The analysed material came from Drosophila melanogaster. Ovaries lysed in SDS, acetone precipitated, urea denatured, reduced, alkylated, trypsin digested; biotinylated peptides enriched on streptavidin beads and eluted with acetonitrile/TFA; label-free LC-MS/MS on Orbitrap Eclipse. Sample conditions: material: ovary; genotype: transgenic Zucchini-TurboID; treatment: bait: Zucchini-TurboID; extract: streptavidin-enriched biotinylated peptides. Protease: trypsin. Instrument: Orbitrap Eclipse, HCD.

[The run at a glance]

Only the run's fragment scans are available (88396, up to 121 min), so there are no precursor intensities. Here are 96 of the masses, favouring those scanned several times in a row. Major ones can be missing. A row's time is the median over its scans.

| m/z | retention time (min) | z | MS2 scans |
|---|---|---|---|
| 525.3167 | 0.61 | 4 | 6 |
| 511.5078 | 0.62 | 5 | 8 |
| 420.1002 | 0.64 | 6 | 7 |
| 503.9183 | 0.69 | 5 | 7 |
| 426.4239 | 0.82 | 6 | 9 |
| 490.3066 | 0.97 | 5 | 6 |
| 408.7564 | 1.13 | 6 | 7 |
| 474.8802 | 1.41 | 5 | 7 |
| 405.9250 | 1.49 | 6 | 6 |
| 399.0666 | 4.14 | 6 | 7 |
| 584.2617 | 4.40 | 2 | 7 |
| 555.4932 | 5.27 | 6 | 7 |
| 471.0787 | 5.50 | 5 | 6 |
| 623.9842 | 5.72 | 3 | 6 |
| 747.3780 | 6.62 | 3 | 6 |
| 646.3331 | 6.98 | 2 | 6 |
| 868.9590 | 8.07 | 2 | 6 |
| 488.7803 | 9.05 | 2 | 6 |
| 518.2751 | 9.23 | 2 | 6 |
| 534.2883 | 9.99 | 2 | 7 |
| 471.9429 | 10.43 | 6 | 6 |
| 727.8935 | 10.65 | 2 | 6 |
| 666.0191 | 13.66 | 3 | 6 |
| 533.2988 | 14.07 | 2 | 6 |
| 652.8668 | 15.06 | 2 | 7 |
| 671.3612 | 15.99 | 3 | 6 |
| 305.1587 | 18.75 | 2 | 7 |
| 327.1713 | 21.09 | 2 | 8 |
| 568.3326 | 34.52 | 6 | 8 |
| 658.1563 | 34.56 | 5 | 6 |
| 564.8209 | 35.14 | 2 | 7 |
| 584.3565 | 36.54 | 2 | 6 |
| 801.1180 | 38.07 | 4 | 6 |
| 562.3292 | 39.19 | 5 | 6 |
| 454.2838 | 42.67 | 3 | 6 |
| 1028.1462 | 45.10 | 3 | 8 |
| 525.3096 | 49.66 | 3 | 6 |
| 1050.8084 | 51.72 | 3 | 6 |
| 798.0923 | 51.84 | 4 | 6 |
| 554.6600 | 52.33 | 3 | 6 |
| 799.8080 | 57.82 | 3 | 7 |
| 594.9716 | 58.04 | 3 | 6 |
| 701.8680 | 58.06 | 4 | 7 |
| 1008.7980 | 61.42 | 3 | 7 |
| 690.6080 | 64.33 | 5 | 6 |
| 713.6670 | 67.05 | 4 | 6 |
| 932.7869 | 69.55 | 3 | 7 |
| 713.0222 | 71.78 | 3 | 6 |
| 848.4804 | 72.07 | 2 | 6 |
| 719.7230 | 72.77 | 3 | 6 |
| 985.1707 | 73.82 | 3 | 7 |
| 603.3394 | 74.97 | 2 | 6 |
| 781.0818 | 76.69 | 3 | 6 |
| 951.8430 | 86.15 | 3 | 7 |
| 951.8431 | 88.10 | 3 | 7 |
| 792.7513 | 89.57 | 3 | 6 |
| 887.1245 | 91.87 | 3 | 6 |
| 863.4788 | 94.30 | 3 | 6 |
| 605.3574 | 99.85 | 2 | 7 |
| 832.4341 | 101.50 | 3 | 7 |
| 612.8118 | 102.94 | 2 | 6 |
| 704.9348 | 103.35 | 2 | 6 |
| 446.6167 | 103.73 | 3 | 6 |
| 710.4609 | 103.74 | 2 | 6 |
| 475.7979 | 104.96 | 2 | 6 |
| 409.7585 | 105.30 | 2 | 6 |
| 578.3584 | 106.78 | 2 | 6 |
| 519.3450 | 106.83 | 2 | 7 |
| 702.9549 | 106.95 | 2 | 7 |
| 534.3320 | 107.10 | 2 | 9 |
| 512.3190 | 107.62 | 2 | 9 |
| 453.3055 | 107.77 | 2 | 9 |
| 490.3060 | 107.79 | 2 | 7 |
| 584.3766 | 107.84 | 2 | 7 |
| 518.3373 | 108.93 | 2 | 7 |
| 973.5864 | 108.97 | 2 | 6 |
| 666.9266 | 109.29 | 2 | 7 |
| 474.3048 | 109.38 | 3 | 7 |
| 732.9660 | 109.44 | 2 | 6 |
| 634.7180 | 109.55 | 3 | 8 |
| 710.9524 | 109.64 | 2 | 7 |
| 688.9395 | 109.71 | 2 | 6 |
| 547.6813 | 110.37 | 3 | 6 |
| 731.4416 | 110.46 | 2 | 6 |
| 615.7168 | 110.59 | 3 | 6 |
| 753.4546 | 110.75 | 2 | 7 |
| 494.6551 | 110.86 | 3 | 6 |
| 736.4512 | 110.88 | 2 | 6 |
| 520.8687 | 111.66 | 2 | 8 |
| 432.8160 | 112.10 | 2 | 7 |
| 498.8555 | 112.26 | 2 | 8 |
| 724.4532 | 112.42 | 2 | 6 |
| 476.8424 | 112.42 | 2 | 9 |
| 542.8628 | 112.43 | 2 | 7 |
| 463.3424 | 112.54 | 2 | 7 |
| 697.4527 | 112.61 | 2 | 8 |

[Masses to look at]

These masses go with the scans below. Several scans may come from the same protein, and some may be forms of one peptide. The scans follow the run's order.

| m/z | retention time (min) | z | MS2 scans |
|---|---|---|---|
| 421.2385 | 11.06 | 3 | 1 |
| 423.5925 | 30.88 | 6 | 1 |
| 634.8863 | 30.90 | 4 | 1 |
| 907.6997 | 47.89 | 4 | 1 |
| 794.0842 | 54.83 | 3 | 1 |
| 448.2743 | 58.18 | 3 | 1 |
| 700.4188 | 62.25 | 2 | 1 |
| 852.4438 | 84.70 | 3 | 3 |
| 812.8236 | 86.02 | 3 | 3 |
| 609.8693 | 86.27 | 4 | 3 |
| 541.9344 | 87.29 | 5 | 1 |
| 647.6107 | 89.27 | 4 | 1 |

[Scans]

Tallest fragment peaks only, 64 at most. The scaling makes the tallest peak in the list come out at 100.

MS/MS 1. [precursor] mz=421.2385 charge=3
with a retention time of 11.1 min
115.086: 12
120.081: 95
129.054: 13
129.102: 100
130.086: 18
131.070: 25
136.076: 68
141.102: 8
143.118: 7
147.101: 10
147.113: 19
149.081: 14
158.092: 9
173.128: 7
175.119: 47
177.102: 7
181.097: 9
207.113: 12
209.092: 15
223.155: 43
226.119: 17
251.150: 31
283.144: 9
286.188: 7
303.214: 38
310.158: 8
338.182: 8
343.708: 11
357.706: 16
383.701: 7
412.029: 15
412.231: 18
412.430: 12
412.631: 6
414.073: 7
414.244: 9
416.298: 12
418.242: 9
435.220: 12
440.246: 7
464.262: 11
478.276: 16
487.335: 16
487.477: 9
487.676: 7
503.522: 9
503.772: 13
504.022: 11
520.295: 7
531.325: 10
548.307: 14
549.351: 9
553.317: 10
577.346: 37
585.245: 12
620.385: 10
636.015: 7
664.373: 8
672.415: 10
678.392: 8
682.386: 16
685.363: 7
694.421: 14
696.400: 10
Candidate peptides:
- HIINVHLSSNK (prob. 99%)
Source protein: DNA replication licensing factor Mcm5 (Mcm5, Q9VGW6)
Peak assignments:
  129.102 y1-H2O
  130.086 y1-NH3
  147.113 y1
  223.155 a2
  251.150 b2
  338.182 internal HLS
  357.706 b6²⁺
  414.244 b7²⁺
  435.220 y4
  464.262 internal INVH
  478.276 b4
  548.307 y5
  549.351 a5
  577.346 b5
  685.363 y6
  696.400 b6-H2O

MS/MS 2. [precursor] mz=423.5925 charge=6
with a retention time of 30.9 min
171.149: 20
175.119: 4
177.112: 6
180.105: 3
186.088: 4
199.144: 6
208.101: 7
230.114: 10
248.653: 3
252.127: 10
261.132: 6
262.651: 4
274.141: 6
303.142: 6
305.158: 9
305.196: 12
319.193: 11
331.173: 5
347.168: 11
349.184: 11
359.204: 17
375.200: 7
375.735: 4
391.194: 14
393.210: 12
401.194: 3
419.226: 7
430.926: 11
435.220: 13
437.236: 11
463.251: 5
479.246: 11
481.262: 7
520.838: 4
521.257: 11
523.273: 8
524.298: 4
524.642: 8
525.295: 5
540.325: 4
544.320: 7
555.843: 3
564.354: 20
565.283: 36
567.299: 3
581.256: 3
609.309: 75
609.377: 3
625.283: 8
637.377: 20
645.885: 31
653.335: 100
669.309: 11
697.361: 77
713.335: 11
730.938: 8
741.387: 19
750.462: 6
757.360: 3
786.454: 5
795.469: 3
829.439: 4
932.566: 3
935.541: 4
Candidate peptides:
- VVPGNRVLIQGIYSIRKVGKPSR (prob. 90%)
Source protein: DNA replication licensing factor Mcm5 (Mcm5, Q9VGW6)
Peak assignments:
  171.149 a2
  175.119 y1
  180.105 y3²⁺
  199.144 b2
  359.204 y3
  430.926 y11³⁺
  520.838 y9²⁺
  524.298 internal PGNRV
  544.320 y5
  555.843 y10-NH3²⁺
  564.354 y10²⁺
  637.377 y11-NH3²⁺
  645.885 y11²⁺
  730.938 y13²⁺
  786.454 y14-NH3²⁺

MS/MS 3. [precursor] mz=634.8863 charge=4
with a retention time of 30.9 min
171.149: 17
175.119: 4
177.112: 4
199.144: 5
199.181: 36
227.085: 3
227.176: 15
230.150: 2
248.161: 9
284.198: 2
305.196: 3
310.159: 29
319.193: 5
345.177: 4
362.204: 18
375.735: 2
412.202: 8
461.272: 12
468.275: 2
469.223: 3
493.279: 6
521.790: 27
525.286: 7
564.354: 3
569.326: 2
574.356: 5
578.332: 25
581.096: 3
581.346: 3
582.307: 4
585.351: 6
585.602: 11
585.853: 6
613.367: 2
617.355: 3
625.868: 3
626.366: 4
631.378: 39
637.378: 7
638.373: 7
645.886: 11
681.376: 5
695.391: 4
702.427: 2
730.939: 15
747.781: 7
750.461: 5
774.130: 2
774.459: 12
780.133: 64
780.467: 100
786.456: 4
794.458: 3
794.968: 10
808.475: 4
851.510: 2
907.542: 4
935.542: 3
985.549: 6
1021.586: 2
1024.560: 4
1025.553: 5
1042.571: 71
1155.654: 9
The same neutral mass as scan 2, at another charge and at about the same time. Shared peaks include scan 2's b2, y1, y10²⁺, y11²⁺ and y13²⁺.
Candidate peptides:
- VVPGNRVLIQGIYSIRKVGKPSR (prob. 90%)
Source protein: DNA replication licensing factor Mcm5 (Mcm5, Q9VGW6)
Peak assignments:
  171.149 a2
  175.119 y1
  199.144 b2
  564.354 y10²⁺
  585.351 y21⁴⁺
  585.602 y21⁴⁺ iso1
  585.853 y21⁴⁺ iso2
  626.366 y6-NH3
  637.378 y11-NH3²⁺
  645.886 y11²⁺
  702.427 y12²⁺
  730.939 y13²⁺
  747.781 y20³⁺
  780.133 y21³⁺
  780.467 y21³⁺ iso1
  786.456 y14-NH3²⁺
  794.968 y14²⁺
  851.510 y15²⁺

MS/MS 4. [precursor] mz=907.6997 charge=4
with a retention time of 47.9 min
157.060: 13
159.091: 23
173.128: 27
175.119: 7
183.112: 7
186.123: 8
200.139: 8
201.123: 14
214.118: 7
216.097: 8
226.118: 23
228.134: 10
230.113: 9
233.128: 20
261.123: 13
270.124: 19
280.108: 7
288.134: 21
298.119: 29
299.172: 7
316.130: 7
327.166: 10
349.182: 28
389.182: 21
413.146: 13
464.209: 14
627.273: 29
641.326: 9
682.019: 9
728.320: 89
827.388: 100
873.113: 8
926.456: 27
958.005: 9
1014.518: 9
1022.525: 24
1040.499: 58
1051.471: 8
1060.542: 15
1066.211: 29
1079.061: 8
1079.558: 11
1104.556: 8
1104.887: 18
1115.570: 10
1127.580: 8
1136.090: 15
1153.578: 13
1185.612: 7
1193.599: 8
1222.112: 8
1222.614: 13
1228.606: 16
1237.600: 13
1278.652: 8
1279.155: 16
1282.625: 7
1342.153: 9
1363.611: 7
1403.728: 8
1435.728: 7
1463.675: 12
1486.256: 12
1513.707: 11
Candidate peptides:
- EWDPQTSQVLAKSERNVFTQEINVVTYDSSR at M+1 (prob. 99%)
Source protein: Probable chitinase 2 (Cht2, Q9W092)
Peak assignments:
  159.091 immonium W
  173.128 internal VT-CO
  175.119 y1
  183.112 internal VT-H2O
  186.123 internal NV-CO
  200.139 internal AK
  201.123 internal VT
  214.118 internal NV
  216.097 internal SQ
  226.118 internal PQ
  228.134 internal QV
  230.113 internal QT
  288.134 a2
  298.119 b2-H2O
  316.130 b2
  327.166 internal PQT
  349.182 y3
  413.146 b3-H2O
  464.209 y4
  627.273 y5
  641.326 internal PQTSQV
  728.320 y6
  827.388 y7
  926.456 y8
  1014.518 y17²⁺
  1040.499 y9
  1066.211 y28³⁺
  1104.556 y29³⁺
  1104.887 y29³⁺ iso1
  1153.578 y10
  1222.112 y21²⁺
  1222.614 y21²⁺ iso1
  1237.600 b21²⁺
  1278.652 y22²⁺
  1279.155 y22²⁺ iso1
  1282.625 y11
  1342.153 b23-H2O²⁺
  1435.728 y25²⁺
  1486.256 y26²⁺

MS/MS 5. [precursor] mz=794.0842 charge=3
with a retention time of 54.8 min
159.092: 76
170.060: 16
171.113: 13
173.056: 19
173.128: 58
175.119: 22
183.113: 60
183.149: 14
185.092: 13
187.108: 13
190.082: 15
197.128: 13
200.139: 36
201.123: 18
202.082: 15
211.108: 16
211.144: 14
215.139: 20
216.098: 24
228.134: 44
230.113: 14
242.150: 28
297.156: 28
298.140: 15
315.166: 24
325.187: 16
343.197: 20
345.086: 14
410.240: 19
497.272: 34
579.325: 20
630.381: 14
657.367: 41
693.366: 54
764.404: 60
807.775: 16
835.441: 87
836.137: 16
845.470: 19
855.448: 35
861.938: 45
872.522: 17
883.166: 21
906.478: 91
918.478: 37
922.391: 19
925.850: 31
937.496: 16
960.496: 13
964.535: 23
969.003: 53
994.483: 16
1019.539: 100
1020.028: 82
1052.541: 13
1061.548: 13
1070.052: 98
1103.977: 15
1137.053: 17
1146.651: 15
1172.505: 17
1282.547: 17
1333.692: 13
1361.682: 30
Candidate peptides:
- AGITTTLNSRC(cam)SVLAAANSIFGR (prob. 99%)
Source protein: DNA replication licensing factor Mcm5 (Mcm5, Q9VGW6)
Peak assignments:
  171.113 internal GI
  173.128 internal SI-CO
  175.119 y1
  183.113 internal SI-H2O
  187.108 internal SV
  197.128 internal IT-H2O
  200.139 internal LN-CO
  201.123 internal SI
  202.082 internal NS
  215.139 internal IT
  228.134 internal LN
  242.150 b3
  297.156 internal LNS-H2O
  315.166 internal LNS
  325.187 b4-H2O
  343.197 b4
  579.325 y5
  693.366 y6
  764.404 y7
  835.441 y8
  861.938 y16²⁺
  906.478 y9
  918.478 y17²⁺
  960.496 y18-NH3²⁺
  969.003 y18²⁺
  1070.052 y20²⁺
  1333.692 a13
  1361.682 b13

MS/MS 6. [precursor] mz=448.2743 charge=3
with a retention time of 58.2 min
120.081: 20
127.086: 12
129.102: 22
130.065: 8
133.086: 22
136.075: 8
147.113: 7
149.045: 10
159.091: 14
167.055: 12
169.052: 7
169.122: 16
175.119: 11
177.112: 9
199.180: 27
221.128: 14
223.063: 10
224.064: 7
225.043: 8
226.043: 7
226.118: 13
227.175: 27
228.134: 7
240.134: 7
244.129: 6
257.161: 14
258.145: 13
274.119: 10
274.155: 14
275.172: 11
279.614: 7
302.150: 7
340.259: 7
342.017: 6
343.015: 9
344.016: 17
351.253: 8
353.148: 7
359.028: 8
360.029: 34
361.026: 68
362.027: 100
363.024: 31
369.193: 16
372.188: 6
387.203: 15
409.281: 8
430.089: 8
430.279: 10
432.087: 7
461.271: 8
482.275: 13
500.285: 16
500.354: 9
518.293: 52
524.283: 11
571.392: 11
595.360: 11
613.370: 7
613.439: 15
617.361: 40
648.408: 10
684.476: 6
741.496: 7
Candidate peptides:
- IIISWIVGSVQK (prob. 99%)
Source protein: Without children, isoform B (woc, A8JRE3)
Peak assignments:
  129.102 y1-H2O
  147.113 y1
  159.091 immonium W
  199.180 a2
  226.118 internal VGS-H2O
  227.175 b2
  244.129 internal VGS
  257.161 y2-H2O
  258.145 y2-NH3
  275.172 y2
  340.259 b3
  369.193 internal ISW-H2O
  372.188 internal GSVQ
  387.203 internal ISW
  409.281 b4-H2O
  461.271 y4
  500.285 y5-H2O
  518.293 y5
  595.360 b5-H2O
  613.370 b5
  617.361 y6

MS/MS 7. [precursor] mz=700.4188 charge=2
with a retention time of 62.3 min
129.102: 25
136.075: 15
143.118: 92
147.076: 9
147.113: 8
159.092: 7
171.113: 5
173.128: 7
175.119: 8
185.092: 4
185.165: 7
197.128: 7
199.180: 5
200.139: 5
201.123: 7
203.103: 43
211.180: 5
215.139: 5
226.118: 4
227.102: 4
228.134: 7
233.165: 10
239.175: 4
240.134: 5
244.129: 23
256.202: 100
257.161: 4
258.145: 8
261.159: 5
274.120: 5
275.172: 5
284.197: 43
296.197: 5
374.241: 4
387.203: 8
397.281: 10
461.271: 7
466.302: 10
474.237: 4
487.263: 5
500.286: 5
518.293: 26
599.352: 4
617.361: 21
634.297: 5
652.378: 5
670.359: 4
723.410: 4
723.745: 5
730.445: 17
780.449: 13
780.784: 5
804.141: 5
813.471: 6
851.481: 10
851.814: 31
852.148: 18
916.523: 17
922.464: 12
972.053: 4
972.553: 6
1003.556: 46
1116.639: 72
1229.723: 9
Compared with scan 6, this peptide measures about 57.02 Da heavier. Shared peaks include scan 6's y1, y2, y4, y5 and y6. Moved by the same mass: scan 6's b2 to 284.197, b3 to 397.281.
Candidate peptides:
- (cam)-IIISWIVGSVQK (prob. 85%)
- anything else (prob. 15%)
Source protein: Without children, isoform B (woc, A8JRE3)
Peak assignments:
  129.102 y1-H2O
  143.118 a1
  147.113 y1
  159.092 immonium W
  171.113 b1
  173.128 internal IS-CO
  200.139 internal VQ-CO
  201.123 internal IS
  226.118 internal VGS-H2O
  228.134 internal VQ
  244.129 internal VGS
  256.202 a2
  257.161 y2-H2O
  258.145 y2-NH3
  274.120 internal SW
  275.172 y2
  284.197 b2
  374.241 y3
  387.203 internal ISW
  397.281 b3
  461.271 y4
  466.302 b4-H2O
  500.286 y5-H2O
  518.293 y5
  599.352 y6-H2O
  617.361 y6
  652.378 b5-H2O
  730.445 y7
  916.523 y8
  1003.556 y9
  1116.639 y10
  1229.723 y11

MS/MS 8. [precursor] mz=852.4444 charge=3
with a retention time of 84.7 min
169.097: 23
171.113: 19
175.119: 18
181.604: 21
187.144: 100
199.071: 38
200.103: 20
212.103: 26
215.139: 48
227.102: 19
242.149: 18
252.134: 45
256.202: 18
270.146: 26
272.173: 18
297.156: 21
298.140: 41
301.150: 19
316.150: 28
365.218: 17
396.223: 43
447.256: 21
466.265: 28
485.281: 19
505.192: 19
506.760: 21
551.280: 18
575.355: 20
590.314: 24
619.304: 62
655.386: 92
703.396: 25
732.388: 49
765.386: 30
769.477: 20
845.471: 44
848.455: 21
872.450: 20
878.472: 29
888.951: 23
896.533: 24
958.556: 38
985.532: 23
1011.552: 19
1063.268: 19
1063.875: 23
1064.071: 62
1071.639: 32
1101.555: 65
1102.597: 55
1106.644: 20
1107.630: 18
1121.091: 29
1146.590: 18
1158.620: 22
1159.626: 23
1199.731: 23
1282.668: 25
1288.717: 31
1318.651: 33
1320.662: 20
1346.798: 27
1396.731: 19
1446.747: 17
Candidate peptides: unidentified

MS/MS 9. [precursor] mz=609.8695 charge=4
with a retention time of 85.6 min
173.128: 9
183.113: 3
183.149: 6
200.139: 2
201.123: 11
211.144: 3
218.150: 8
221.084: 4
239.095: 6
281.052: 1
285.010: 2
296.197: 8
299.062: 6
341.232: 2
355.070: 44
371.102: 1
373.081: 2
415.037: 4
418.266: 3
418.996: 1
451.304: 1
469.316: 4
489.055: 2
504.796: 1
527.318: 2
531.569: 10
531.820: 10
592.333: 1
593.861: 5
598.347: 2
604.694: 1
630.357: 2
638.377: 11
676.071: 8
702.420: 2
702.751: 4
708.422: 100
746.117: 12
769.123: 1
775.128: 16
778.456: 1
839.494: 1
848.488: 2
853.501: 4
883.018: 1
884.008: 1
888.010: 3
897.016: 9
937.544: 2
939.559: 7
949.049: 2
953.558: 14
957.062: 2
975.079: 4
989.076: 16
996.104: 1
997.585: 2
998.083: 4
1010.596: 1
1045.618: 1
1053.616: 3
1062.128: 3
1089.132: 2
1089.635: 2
Candidate peptides:
- LSIPITVRQLEAVIRISESLAK (prob. 90%)
Source protein: DNA replication licensing factor Mcm5 (Mcm5, Q9VGW6)
Peak assignments:
  173.128 a2
  183.113 b2-H2O
  183.149 internal IP-CO
  200.139 y2-H2O
  201.123 b2
  211.144 internal IP
  218.150 y2
  296.197 b3-H2O
  418.266 y4
  531.569 y19⁴⁺
  531.820 y19⁴⁺ iso1
  593.861 y11²⁺
  604.694 y16³⁺
  638.377 y17³⁺
  676.071 y18³⁺
  702.420 b13-NH3²⁺
  702.751 b19³⁺
  708.422 y19³⁺
  746.117 y20³⁺
  775.128 y21³⁺
  848.488 y15-NH3²⁺
  957.062 y17²⁺
  1053.616 b19²⁺
  1062.128 y19²⁺

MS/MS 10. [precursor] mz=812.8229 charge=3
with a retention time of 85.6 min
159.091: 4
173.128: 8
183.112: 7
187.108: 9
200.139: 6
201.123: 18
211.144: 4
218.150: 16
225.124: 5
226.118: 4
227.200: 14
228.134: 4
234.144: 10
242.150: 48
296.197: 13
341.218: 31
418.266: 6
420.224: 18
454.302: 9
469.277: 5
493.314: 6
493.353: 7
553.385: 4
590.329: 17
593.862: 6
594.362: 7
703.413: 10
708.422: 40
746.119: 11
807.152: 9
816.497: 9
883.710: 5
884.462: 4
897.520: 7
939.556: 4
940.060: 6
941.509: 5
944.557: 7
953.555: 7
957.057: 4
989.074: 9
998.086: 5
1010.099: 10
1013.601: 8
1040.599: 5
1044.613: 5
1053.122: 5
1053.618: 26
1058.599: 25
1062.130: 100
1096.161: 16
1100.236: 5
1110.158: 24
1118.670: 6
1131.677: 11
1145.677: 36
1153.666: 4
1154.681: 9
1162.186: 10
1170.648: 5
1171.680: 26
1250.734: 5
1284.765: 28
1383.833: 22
Same neutral mass as scan 9, at another charge and at about the same time. Recurring here: scan 9's b19²⁺, y2, y4, y11²⁺, y17²⁺, y19²⁺, y19³⁺ and y20³⁺.
Candidate peptides:
- LSIPITVRQLEAVIRISESLAK (prob. 90%)
Source protein: DNA replication licensing factor Mcm5 (Mcm5, Q9VGW6)
Peak assignments:
  173.128 a2
  183.112 b2-H2O
  200.139 y2-H2O
  201.123 b2
  211.144 internal IP
  218.150 y2
  242.150 internal QL
  296.197 b3-H2O
  418.266 y4
  593.862 y11²⁺
  594.362 y11²⁺ iso1
  708.422 y19³⁺
  746.119 y20³⁺
  807.152 precursor-NH3³⁺
  957.057 y17²⁺
  1010.099 b18²⁺
  1013.601 y18²⁺
  1044.613 b19-H2O²⁺
  1053.122 y19-H2O²⁺
  1053.618 b19²⁺
  1062.130 y19²⁺
  1110.158 b20²⁺
  1118.670 y20²⁺
  1145.677 b21²⁺
  1153.666 y21-NH3²⁺
  1162.186 y21²⁺
  1250.734 b11

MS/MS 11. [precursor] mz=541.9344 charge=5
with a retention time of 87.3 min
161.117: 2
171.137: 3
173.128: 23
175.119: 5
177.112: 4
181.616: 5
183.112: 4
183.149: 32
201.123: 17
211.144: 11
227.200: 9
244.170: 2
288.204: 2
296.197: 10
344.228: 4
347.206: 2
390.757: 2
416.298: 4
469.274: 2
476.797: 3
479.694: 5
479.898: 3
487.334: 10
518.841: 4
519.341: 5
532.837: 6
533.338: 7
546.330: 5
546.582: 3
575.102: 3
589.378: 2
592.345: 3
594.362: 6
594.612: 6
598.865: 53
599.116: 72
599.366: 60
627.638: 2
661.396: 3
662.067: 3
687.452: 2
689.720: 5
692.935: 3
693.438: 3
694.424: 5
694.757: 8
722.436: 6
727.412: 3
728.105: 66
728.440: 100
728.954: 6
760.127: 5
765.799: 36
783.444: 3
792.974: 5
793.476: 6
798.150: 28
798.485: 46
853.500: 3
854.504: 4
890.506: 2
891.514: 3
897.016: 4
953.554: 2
Relative to scan 9, this peptide measures about 269.19 Da heavier. Recurring here: scan 9's b2. Shifted by that mass, divided by the ion's charge: that scan's y2 to 487.334 (y4 here), y4 to 687.452 (y6 here), y16³⁺ to 694.424 (y18³⁺ here), y17³⁺ to 728.105 (y19³⁺ here), y18³⁺ to 765.799 (y20³⁺ here).
Candidate peptides:
- LSIPITVRQLEAVIRISESLAKIR (prob. 99%)
Source protein: DNA replication licensing factor Mcm5 (Mcm5, Q9VGW6)
Peak assignments:
  173.128 a2
  175.119 y1
  183.112 b2-H2O
  183.149 internal IP-CO
  201.123 b2
  211.144 internal IP
  244.170 y4²⁺
  288.204 y2
  296.197 b3-H2O
  344.228 y6²⁺
  416.298 y3
  487.334 y4
  661.396 b12²⁺
  687.452 y6
  692.935 y12²⁺
  693.438 y12²⁺ iso1
  694.424 y18³⁺
  694.757 y18³⁺ iso1
  728.105 y19³⁺
  728.440 y19³⁺ iso1
  765.799 y20³⁺
  792.974 y14²⁺
  793.476 y14²⁺ iso1
  798.150 y21³⁺
  798.485 y7-H2O

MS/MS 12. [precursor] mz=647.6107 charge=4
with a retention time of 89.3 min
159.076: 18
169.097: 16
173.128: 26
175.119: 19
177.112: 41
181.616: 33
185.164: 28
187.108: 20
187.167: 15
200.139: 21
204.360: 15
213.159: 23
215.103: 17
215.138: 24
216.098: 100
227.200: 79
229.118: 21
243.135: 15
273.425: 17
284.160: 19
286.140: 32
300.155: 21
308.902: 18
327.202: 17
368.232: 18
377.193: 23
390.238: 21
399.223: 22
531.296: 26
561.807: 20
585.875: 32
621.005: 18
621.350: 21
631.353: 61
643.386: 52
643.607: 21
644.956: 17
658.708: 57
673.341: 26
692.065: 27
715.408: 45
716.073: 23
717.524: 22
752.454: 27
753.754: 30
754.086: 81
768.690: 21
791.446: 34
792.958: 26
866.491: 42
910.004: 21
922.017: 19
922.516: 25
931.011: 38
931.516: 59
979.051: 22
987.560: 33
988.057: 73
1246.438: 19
Candidate peptides:
- TNLDAVIEFAIDDSLLVRRITGR (prob. 90%)
Source protein: Adenylate kinase 2 (Ak2, Q9U915)
Peak assignments:
  175.119 y1
  216.098 b2
  286.140 internal DAV
  300.155 internal LDA
  399.223 internal LDAV
  585.875 y10²⁺
  621.005 y16³⁺
  643.386 y11²⁺
  658.708 y17³⁺
  715.408 y19³⁺
  753.754 y20³⁺
  791.446 y21³⁺
  792.958 y14²⁺
  866.491 y15²⁺
  922.017 y16-H2O²⁺
  922.516 y16-H2O²⁺ iso1
  931.011 y16²⁺
  931.516 y16²⁺ iso1
  979.051 y17-NH3²⁺
  987.560 y17²⁺
  988.057 y17²⁺ iso1

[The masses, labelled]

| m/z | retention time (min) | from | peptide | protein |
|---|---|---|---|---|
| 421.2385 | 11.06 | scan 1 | HIINVHLSSNK | Mcm5 |
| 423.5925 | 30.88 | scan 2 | VVPGNRVLIQGIYSIRKVGKPSR | Mcm5 |
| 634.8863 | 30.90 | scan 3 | VVPGNRVLIQGIYSIRKVGKPSR | Mcm5 |
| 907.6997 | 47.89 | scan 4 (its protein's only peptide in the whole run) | EWDPQTSQVLAKSERNVFTQEINVVTYDSSR at M+1 | Cht2 (rests on one peptide) |
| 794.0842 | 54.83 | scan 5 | AGITTTLNSRC(cam)SVLAAANSIFGR | Mcm5 |
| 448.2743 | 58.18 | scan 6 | IIISWIVGSVQK | woc |
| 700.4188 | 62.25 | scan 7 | (cam)-IIISWIVGSVQK | woc |
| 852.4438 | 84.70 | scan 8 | unassigned | - |
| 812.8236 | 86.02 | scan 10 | LSIPITVRQLEAVIRISESLAK | Mcm5 |
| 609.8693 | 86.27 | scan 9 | LSIPITVRQLEAVIRISESLAK | Mcm5 |
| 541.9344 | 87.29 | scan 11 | LSIPITVRQLEAVIRISESLAKIR | Mcm5 |
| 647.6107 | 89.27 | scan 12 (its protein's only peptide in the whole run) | TNLDAVIEFAIDDSLLVRRITGR | Ak2 (rests on one peptide) |

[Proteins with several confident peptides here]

- Scans 1, 2, 3, 5, 9, 10 and 11: 5 peptides of DNA replication licensing factor Mcm5 (Mcm5, Q9VGW6). These scans cover residues 252-274, 469-491, 532-542 and 603-626 of its 733 residues.